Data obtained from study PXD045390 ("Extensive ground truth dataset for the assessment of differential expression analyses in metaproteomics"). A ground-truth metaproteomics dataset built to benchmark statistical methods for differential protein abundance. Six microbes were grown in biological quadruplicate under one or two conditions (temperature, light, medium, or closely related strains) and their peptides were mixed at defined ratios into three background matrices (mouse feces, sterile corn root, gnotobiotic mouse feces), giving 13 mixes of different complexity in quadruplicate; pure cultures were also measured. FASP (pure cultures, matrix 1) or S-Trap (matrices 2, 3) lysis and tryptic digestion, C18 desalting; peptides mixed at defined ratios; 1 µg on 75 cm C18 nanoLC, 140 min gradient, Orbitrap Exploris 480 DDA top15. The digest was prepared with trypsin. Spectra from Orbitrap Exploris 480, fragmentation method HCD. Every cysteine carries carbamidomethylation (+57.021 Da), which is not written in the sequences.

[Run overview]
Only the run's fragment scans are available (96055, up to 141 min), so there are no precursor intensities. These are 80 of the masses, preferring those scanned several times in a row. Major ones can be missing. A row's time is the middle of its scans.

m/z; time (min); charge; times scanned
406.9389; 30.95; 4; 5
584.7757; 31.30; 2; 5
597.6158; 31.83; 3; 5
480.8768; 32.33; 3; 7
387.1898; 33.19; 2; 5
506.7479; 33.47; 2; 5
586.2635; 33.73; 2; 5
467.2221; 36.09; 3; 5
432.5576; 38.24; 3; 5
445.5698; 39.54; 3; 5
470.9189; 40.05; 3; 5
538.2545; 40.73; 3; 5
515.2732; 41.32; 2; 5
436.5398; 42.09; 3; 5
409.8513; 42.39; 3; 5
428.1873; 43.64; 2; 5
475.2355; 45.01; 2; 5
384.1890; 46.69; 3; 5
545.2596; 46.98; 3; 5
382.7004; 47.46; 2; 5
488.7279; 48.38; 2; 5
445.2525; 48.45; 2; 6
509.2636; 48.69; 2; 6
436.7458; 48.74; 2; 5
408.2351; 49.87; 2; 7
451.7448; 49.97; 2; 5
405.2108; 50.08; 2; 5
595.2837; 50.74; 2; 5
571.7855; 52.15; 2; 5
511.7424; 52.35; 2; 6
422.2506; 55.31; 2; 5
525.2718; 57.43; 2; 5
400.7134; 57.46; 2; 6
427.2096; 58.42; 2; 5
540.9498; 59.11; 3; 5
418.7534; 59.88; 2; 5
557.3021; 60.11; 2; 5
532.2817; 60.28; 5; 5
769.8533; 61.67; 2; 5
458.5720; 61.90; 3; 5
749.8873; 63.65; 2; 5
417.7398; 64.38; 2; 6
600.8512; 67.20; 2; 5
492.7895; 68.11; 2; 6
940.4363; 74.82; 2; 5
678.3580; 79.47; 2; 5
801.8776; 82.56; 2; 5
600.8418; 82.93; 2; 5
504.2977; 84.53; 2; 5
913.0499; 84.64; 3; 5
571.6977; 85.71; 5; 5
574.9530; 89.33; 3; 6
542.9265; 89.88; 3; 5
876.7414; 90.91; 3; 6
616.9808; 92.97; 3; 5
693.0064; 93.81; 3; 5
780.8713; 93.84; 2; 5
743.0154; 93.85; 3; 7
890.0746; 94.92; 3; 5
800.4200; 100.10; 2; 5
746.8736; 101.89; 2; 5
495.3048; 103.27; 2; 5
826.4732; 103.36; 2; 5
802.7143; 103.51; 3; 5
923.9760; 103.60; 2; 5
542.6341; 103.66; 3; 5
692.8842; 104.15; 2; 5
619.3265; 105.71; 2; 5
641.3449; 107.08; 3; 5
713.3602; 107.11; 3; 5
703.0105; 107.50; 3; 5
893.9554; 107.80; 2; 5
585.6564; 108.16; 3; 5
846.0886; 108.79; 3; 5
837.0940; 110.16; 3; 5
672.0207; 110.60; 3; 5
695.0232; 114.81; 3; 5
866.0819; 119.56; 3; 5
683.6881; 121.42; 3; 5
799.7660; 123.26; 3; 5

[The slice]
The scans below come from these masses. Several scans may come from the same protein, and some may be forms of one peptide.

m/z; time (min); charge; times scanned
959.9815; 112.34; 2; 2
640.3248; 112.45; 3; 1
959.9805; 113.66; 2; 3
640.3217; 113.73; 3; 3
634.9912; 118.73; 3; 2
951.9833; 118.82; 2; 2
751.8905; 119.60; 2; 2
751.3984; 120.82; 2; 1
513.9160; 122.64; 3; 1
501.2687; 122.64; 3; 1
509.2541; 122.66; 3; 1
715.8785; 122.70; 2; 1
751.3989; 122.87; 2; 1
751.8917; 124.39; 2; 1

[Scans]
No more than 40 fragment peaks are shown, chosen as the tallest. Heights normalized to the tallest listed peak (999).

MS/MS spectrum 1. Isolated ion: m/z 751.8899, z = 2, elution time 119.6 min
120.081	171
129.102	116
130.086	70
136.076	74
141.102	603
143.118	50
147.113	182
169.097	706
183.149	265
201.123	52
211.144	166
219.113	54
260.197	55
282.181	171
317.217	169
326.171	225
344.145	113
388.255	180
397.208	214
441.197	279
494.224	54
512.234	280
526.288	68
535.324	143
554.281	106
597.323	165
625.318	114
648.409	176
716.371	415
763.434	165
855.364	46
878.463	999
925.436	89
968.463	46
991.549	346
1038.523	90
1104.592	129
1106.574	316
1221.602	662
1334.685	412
Possible peptides: {"APLDDIN(deam)DIFAGLK": "confident, 99%"}
From: alcohol dehydrogenase (adhA, Q1M8J4, Rhizobium johnstonii)
Labelled peaks: y8 = 878.46; b2 = 169.10; y11 = 1221.60; a2 = 141.10; y13++ = 716.37; y12 = 1334.69; y9 = 991.55; y10 = 1106.57; b5 = 512.23; internal-PLDD = 441.20; internal-PL-CO = 183.15; internal-PLD = 326.17; b4 = 397.21; y1 = 147.11; y4 = 388.26; y6 = 648.41; Imm-F = 120.08; b3 = 282.18; y3 = 317.22; internal-PL = 211.14; y7 = 763.43; a6 = 597.32; y5 = 535.32; y1-H2O = 129.10; b6 = 625.32; internal-LDD = 344.15; internal-PLDDI = 554.28; y1-NH3 = 130.09; y2 = 260.20; internal-FA = 219.11; b5-H2O = 494.22; b9 = 968.46

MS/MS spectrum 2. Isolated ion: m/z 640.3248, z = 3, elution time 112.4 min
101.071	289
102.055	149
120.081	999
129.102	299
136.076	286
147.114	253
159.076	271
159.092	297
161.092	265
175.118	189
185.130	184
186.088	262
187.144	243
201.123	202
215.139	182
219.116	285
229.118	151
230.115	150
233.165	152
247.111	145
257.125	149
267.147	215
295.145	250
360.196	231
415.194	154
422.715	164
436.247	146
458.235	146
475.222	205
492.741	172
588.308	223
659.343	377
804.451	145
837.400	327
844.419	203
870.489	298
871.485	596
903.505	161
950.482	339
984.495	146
Possible peptides: {"M(ox)VLDIAGQASALATQGQSAA": "probable, 90%"}
From: alcohol dehydrogenase (adhA, Q1M8J4, Rhizobium johnstonii)
Labelled peaks: b6 = 659.34; Imm-Q = 101.07; a2 = 219.12; y2 = 161.09; b3 = 360.20; b5 = 588.31; b4 = 475.22; b8 = 844.42; y5-H2O = 415.19; y3-H2O = 230.12; internal-AGQ = 257.13; b2 = 247.11

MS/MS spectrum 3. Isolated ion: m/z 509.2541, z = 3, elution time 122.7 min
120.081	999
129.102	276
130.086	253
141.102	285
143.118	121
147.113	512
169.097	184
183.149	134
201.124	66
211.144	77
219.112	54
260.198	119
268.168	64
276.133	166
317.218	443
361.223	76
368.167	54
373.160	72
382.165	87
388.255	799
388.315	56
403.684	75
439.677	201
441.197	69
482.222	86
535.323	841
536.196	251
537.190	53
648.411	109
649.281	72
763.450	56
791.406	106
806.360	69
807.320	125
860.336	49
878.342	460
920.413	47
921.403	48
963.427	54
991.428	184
Compared with scan 1, the neutral mass is about 22.98 Da heavier. Recurring here: scan 1's b2, y1, y2, y3, y4, y5, y6 and y7. Moved by the same mass: scan 1's b9 to 991.43.
Possible peptides: {"APLDDINDIFAGLK, carrying an aluminium ion in place of three protons (+23.958 Da) at an undetermined site": "probable, 90%"}
From: alcohol dehydrogenase (adhA, Q1M8J4, Rhizobium johnstonii)
Labelled peaks: Imm-F = 120.08; y5 = 535.32; y4 = 388.26; y1 = 147.11; b8 = 878.34; y3 = 317.22; a2 = 141.10; y1-H2O = 129.10; y1-NH3 = 130.09; b5 = 536.20; b2 = 169.10; b9 = 991.43; internal-FAG = 276.13; internal-PL-CO = 183.15; y2 = 260.20; y6 = 648.41; internal-PL = 211.14; b6 = 649.28; y5++ = 268.17; y7 = 763.45; internal-FA = 219.11; b8-H2O = 860.34

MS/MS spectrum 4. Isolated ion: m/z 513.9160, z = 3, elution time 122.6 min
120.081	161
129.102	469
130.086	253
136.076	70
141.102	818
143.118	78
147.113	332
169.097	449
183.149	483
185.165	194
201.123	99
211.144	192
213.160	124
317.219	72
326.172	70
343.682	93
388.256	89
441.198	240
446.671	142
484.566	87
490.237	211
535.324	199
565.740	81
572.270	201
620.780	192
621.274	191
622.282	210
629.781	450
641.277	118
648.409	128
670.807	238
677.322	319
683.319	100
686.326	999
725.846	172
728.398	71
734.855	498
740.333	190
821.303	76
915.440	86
Compared with scan 3, the neutral mass is about 13.99 Da heavier. The peaks in common include scan 3's b2, y1, y3, y4, y5 and y6.
Possible peptides: {"APLDDINDIFAGLK and a calcium ion in place of two protons (+37.947 Da), position not fixed by the fragments": "probable, 90%"}
From: alcohol dehydrogenase (adhA, Q1M8J4, Rhizobium johnstonii)
Labelled peaks: y12++ = 686.33; a2 = 141.10; y13++ = 734.86; internal-PL-CO = 183.15; y1-H2O = 129.10; y11++ = 629.78; b2 = 169.10; y1 = 147.11; y12-H2O++ = 677.32; y1-NH3 = 130.09; internal-PLDD = 441.20; y13+++ = 490.24; y10++ = 572.27; y5 = 535.32; y11-H2O++ = 620.78; internal-PL = 211.14; y11-NH3++ = 621.27; y13-H2O++ = 725.85; Imm-F = 120.08; y6 = 648.41; y4 = 388.26; y3 = 317.22; internal-PLD = 326.17

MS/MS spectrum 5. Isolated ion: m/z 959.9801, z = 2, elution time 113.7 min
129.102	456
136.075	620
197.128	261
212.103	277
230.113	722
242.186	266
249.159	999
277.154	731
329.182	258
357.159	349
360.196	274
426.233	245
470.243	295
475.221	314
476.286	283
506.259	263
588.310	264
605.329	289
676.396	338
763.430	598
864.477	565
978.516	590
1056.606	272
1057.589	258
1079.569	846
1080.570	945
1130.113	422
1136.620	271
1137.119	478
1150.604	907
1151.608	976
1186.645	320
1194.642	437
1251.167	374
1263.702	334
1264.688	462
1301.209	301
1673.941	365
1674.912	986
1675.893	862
Same neutral mass as scan 2, in a different charge state. The peaks in common include scan 2's b3, b4 and b5.
Possible peptides: {"M(ox)VLDIAGQASALATQGQSAA": "possible, 60%"}
From: alcohol dehydrogenase (adhA, Q1M8J4, Rhizobium johnstonii), if the peptide is right
Labelled peaks: y3-H2O = 230.11; b4 = 475.22; b3 = 360.20; b5 = 588.31

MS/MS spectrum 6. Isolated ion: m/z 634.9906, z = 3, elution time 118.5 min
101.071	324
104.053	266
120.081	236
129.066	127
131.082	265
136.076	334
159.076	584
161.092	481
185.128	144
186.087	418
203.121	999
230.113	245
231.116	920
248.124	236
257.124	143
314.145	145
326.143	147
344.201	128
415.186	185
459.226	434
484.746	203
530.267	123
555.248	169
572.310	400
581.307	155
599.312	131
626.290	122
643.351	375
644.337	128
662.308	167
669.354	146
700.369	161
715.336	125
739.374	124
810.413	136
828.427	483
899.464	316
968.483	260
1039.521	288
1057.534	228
Against scan 2, this peptide measures about 16.00 Da lighter. Recurring here: scan 2's y2. Moved by the same mass: that scan's b2 to 231.12, b3 to 344.20, b4 to 459.23, b5 to 572.31, b6 to 643.35.
Possible peptides: {"MVLDIAGQASALATQGQSAA": "confident, 99%"}
From: alcohol dehydrogenase (adhA, Q1M8J4, Rhizobium johnstonii)
Labelled peaks: a2 = 203.12; b2 = 231.12; internal-AS = 159.08; b8 = 828.43; y2 = 161.09; b4 = 459.23; internal-GQ = 186.09; b5 = 572.31; b6 = 643.35; Imm-Q = 101.07; b9 = 899.46; b11-H2O = 1039.52; Imm-M = 104.05; internal-AS-CO = 131.08; b10-H2O = 968.48; y3-H2O = 230.11; y3 = 248.12; b11 = 1057.53; y7 = 662.31; b7 = 700.37; internal-QGQ = 314.15; internal-IA = 185.13; internal-AGQ = 257.12; b8-H2O = 810.41; b3 = 344.20; internal-AG = 129.07; y8-H2O = 715.34

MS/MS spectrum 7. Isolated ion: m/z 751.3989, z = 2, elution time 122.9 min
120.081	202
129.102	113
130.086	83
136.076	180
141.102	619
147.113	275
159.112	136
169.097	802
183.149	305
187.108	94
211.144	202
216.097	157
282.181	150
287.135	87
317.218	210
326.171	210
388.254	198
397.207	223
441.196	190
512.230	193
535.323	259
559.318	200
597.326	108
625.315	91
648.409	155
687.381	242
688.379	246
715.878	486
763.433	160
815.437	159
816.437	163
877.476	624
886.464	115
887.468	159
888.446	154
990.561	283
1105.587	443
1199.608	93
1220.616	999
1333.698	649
Compared with scan 1, the neutral mass is about 0.98 Da lighter. The peaks in common include scan 1's b5, b6, y1, y3, y4, y5, y6 and y7. Moved by the same mass: scan 1's y8 to 877.48, y9 to 990.56, y10 to 1105.59, y11 to 1220.62, y12 to 1333.70.
Possible peptides: {"APLDDINDIFAGLK": "confident, 99%"}
From: alcohol dehydrogenase (adhA, Q1M8J4, Rhizobium johnstonii)
Labelled peaks: y11 = 1220.62; b2 = 169.10; y12 = 1333.70; y8 = 877.48; a2 = 141.10; y13++ = 715.88; y10 = 1105.59; internal-PL-CO = 183.15; y9 = 990.56; y1 = 147.11; y5 = 535.32; b4 = 397.21; internal-PLD = 326.17; y3 = 317.22; Imm-F = 120.08; internal-PL = 211.14; y4 = 388.25; b5 = 512.23; internal-PLDD = 441.20; y7 = 763.43; y6 = 648.41; b3 = 282.18; y1-H2O = 129.10; a6 = 597.33; b6 = 625.32; y1-NH3 = 130.09
Likely co-fragmented peptide: NTAFLIQNFAELAQGAPISSR (3+), giving b2 = 216.10; b3 = 287.14; y5 = 559.32; y7 = 687.38; y8 = 815.44

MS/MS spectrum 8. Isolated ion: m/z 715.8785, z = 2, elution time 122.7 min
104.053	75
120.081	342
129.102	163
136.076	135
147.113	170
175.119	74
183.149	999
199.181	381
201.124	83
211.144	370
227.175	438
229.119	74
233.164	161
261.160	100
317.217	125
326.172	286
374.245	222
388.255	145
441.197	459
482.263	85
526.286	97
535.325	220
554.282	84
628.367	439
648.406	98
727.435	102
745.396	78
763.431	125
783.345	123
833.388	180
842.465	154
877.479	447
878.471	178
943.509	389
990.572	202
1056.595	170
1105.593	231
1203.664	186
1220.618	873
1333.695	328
Compared with scan 7, this peptide measures about 71.04 Da lighter. Recurring here: scan 7's y5, y6, y7, y8, y9, y10, y11 and y12. Shifted by that mass: that scan's b3 to 211.14 (b2 here), b4 to 326.17 (b3 here), b5 to 441.20 (b4 here), b6 to 554.28 (b5 here).
Possible peptides: {"PLDDINDIFAGLK": "confident, 99%"}
From: alcohol dehydrogenase (adhA, Q1M8J4, Rhizobium johnstonii)
Labelled peaks: a2 = 183.15; y11 = 1220.62; b4 = 441.20; y8 = 877.48; b2 = 211.14; Imm-F = 120.08; y12 = 1333.70; b3 = 326.17; y10 = 1105.59; y5 = 535.33; y9 = 990.57; y1 = 147.11; y1-H2O = 129.10; internal-IF-CO = 233.16; y4 = 388.26; y3 = 317.22; y7 = 763.43; b7 = 783.35; internal-IF = 261.16; y6 = 648.41; a5 = 526.29; b5 = 554.28; internal-LD-CO = 201.12; internal-LD = 229.12

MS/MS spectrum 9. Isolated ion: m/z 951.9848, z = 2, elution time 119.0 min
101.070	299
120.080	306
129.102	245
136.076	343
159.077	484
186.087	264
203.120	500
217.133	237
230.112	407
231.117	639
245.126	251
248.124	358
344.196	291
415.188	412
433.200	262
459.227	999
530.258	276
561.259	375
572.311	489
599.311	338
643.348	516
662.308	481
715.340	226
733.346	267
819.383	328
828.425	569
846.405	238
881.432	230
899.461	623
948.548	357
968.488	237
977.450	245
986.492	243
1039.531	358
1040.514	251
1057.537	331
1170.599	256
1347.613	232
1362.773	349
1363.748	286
The same neutral mass as scan 6, in a different charge state. Recurring here: scan 6's b4, b5, b6, b8, b9, b11, y3 and y7.
Possible peptides: {"MVLDIAGQASALATQGQSAA": "confident, 99%"}
From: alcohol dehydrogenase (adhA, Q1M8J4, Rhizobium johnstonii)
Labelled peaks: b4 = 459.23; b2 = 231.12; b9 = 899.46; b8 = 828.43; b6 = 643.35; a2 = 203.12; b5 = 572.31; internal-AS = 159.08; y7 = 662.31; y5-H2O = 415.19; y3-H2O = 230.11; y6 = 561.26; y3 = 248.12; b11-H2O = 1039.53; b11 = 1057.54; Imm-Q = 101.07; b3 = 344.20; y8 = 733.35; internal-GQ = 186.09; y5 = 433.20; b12 = 1170.60; b11-NH3 = 1040.51; b10 = 986.49; b10-H2O = 968.49; y8-H2O = 715.34

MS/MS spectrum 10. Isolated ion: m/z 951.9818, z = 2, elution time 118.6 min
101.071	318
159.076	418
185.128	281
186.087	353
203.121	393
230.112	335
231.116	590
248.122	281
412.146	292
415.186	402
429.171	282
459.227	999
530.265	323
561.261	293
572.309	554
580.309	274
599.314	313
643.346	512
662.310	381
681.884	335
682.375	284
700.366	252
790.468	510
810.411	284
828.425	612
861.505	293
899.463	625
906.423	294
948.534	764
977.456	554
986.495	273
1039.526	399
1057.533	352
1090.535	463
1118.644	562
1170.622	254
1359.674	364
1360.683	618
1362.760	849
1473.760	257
Same neutral mass as scan 6, in a different charge state and at about the same time. Recurring here: that scan's b5, b6, b7, b8, b9, b11, y3 and y7.
Possible peptides: {"MVLDIAGQASALATQGQSAA": "confident, 99%"}
From: alcohol dehydrogenase (adhA, Q1M8J4, Rhizobium johnstonii)
Labelled peaks: b4 = 459.23; b9 = 899.46; b8 = 828.43; b2 = 231.12; b5 = 572.31; b6 = 643.35; internal-AS = 159.08; b11-H2O = 1039.53; a2 = 203.12; y7 = 662.31; internal-GQ = 186.09; b11 = 1057.53; y3-H2O = 230.11; Imm-Q = 101.07; y6 = 561.26; b8-H2O = 810.41; internal-IA = 185.13; y3 = 248.12; b10 = 986.50; b12 = 1170.62; b7 = 700.37

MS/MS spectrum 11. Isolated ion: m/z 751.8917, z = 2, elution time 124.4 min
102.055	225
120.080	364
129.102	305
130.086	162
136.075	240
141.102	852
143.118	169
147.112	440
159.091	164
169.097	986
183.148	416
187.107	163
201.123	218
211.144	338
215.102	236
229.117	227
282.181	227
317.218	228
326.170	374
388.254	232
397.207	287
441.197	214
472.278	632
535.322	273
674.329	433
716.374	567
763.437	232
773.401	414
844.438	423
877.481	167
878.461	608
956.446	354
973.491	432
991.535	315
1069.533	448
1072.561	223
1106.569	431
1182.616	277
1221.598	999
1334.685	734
Same precursor as scan 1, but 5 min later. Recurring here: scan 1's y5, y7, y8, y9, y10, y11, y12 and y13++.
Possible peptides: {"APLDDIN(deam)DIFAGLK": "confident, 98%"}
From: alcohol dehydrogenase (adhA, Q1M8J4, Rhizobium johnstonii)
Labelled peaks: y11 = 1221.60; b2 = 169.10; a2 = 141.10; y12 = 1334.69; y8 = 878.46; y13++ = 716.37; y1 = 147.11; y10 = 1106.57; internal-PL-CO = 183.15; internal-PLD = 326.17; Imm-F = 120.08; internal-PL = 211.14; y9 = 991.54; y1-H2O = 129.10; b4 = 397.21; y5 = 535.32; y4 = 388.25; y7 = 763.44; y3 = 317.22; internal-LD = 229.12; b3 = 282.18; internal-LD-CO = 201.12; internal-PLDD = 441.20; y1-NH3 = 130.09

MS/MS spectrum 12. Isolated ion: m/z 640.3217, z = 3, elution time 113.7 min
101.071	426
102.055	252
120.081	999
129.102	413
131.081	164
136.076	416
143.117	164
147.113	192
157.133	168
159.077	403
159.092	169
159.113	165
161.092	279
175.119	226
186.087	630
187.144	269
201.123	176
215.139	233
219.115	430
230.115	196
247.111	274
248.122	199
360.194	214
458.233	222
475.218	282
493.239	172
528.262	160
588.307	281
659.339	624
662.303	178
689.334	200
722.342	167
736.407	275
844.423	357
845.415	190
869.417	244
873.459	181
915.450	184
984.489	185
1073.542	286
The same precursor as scan 2. The peaks in common include that scan's b2, b3, b4, b5, b6, b8 and y2.
Possible peptides: {"M(ox)VLDIAGQASALATQGQSAA": "confident, 99%"}
From: alcohol dehydrogenase (adhA, Q1M8J4, Rhizobium johnstonii)
Labelled peaks: b6 = 659.34; a2 = 219.12; Imm-Q = 101.07; b8 = 844.42; b11 = 1073.54; b4 = 475.22; b5 = 588.31; y2 = 161.09; b2 = 247.11; b3 = 360.19; y3 = 248.12; y3-H2O = 230.12; b10-H2O = 984.49; b9 = 915.45; y7 = 662.30

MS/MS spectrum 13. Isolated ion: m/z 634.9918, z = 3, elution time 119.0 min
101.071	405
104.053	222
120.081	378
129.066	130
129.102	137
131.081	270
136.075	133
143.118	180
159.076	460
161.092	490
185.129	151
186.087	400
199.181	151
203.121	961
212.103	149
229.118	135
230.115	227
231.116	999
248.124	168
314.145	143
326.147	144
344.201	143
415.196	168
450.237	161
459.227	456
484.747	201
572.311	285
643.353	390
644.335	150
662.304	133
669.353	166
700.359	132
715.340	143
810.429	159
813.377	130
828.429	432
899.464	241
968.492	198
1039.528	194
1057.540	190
The same neutral mass as scan 9, in a different charge state and at about the same time. Shared peaks include that scan's b4, b5, b6, b8, b9, b11, y3 and y7.
Possible peptides: {"MVLDIAGQASALATQGQSAA": "confident, 99%"}
From: alcohol dehydrogenase (adhA, Q1M8J4, Rhizobium johnstonii)
Labelled peaks: b2 = 231.12; a2 = 203.12; y2 = 161.09; internal-AS = 159.08; b4 = 459.23; b8 = 828.43; Imm-Q = 101.07; internal-GQ = 186.09; b6 = 643.35; b5 = 572.31; internal-AS-CO = 131.08; b9 = 899.46; y3-H2O = 230.12; Imm-M = 104.05; b10-H2O = 968.49; b11-H2O = 1039.53; b11 = 1057.54; y5-H2O = 415.20; y3 = 248.12; internal-IA = 185.13; b3 = 344.20; internal-QGQ = 314.15; y8-H2O = 715.34; internal-LD = 229.12; y7 = 662.30; internal-AG = 129.07

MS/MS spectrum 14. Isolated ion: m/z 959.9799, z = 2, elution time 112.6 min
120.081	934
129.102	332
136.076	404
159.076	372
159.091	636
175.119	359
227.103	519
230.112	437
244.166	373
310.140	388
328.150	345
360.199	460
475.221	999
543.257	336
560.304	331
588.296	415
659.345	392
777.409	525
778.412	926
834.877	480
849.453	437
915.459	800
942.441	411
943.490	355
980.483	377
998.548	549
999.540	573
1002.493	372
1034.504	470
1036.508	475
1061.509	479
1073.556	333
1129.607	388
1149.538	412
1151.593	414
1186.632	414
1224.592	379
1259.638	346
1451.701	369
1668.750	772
The same neutral mass as scan 12, in a different charge state. Recurring here: that scan's b3, b4, b5, b6 and b9.
Possible peptides: {"M(ox)VLDIAGQASALATQGQSAA": "probable, 90%"}
From: alcohol dehydrogenase (adhA, Q1M8J4, Rhizobium johnstonii)
Labelled peaks: b4 = 475.22; b9 = 915.46; b3 = 360.20; y3-H2O = 230.11; b5 = 588.30; b12 = 1186.63; b6 = 659.35; b10 = 1002.49; y6-H2O = 543.26

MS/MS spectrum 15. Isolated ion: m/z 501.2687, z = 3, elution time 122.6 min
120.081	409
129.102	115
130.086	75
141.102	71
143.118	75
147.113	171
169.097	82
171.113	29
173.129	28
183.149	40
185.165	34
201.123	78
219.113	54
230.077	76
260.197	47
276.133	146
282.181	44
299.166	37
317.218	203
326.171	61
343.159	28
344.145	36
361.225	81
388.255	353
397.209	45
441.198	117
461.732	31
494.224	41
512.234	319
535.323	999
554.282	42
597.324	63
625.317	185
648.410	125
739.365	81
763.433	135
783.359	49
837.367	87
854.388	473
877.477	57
The same neutral mass as scan 7, at another charge and at about the same time. The peaks in common include that scan's b6, y1, y3, y4, y5, y6, y7 and y8.
Possible peptides: {"APLDDINDIFAGLK": "confident, 98%"}
From: alcohol dehydrogenase (adhA, Q1M8J4, Rhizobium johnstonii)
Labelled peaks: y5 = 535.32; b8 = 854.39; Imm-F = 120.08; y4 = 388.26; b5 = 512.23; y3 = 317.22; b6 = 625.32; y1 = 147.11; internal-FAG = 276.13; y7 = 763.43; y6 = 648.41; internal-PLDD = 441.20; y1-H2O = 129.10; b8-NH3 = 837.37; b2 = 169.10; b7 = 739.37; internal-ND = 230.08; internal-GL-CO = 143.12; y1-NH3 = 130.09; a2 = 141.10; a6 = 597.32; internal-PLD = 326.17; y8 = 877.48; internal-FA = 219.11; y2 = 260.20; b4 = 397.21; b3 = 282.18; internal-PLDDI = 554.28; b5-H2O = 494.22; internal-LDD = 344.15; internal-GL = 171.11; internal-DIN = 343.16

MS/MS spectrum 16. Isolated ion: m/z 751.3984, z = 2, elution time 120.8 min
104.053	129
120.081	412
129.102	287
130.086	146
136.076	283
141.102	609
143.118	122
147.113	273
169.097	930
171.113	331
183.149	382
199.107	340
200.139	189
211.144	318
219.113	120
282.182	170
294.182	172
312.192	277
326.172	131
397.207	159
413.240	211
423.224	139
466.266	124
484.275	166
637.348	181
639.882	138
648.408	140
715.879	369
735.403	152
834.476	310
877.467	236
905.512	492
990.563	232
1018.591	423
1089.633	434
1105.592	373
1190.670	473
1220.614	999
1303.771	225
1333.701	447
Same precursor as scan 7, but 2 min earlier. The peaks in common include that scan's b4, y1, y6, y9, y10, y11, y12 and y13++.
Possible peptides: {"APLDDINDIFAGLK": "confident, 99%"}
From: alcohol dehydrogenase (adhA, Q1M8J4, Rhizobium johnstonii)
Labelled peaks: y11 = 1220.61; b2 = 169.10; a2 = 141.10; y12 = 1333.70; Imm-F = 120.08; internal-PL-CO = 183.15; y10 = 1105.59; y13++ = 715.88; internal-GL = 171.11; internal-PL = 211.14; y1-H2O = 129.10; y1 = 147.11; y9 = 990.56; b3 = 282.18; b4 = 397.21; y1-NH3 = 130.09; y6 = 648.41; internal-PLD = 326.17; internal-GL-CO = 143.12; internal-FA = 219.11
Likely co-fragmented peptide: TPLTALAVQALFEK (2+), giving b2 = 199.11; b3 = 312.19; b4 = 413.24; y3 = 423.22; b5 = 484.28; y6 = 735.40; y7 = 834.48; y8 = 905.51; y9 = 1018.59; y10 = 1089.63; y11 = 1190.67; y12 = 1303.77

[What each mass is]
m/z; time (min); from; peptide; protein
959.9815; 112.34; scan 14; M(ox)VLDIAGQASALATQGQSAA; adhA
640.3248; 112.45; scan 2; M(ox)VLDIAGQASALATQGQSAA; adhA
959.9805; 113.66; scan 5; M(ox)VLDIAGQASALATQGQSAA (uncertain); adhA, if the peptide is right
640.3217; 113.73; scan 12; M(ox)VLDIAGQASALATQGQSAA; adhA
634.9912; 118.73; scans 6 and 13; MVLDIAGQASALATQGQSAA; adhA
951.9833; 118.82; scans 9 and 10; MVLDIAGQASALATQGQSAA; adhA
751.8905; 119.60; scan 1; APLDDIN(deam)DIFAGLK; adhA
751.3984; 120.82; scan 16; APLDDINDIFAGLK; adhA
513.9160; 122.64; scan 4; APLDDINDIFAGLK plus a calcium ion in place of two protons (+37.947 Da), site not determined; adhA
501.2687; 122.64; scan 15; APLDDINDIFAGLK; adhA
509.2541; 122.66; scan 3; APLDDINDIFAGLK plus an aluminium ion in place of three protons (+23.958 Da), site not determined; adhA
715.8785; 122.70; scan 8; PLDDINDIFAGLK; adhA
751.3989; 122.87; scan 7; APLDDINDIFAGLK; adhA
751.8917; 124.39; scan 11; APLDDIN(deam)DIFAGLK; adhA

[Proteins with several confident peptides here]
- Scans 1, 2, 3, 4, 6, 7, 8, 9, 10, 11, 12, 13, 14, 15 and 16: 3 peptides of alcohol dehydrogenase (adhA, Q1M8J4, Rhizobium johnstonii). These scans cover residues 317-330 and 338-357 of its 357 residues. Scan 5 may belong here too.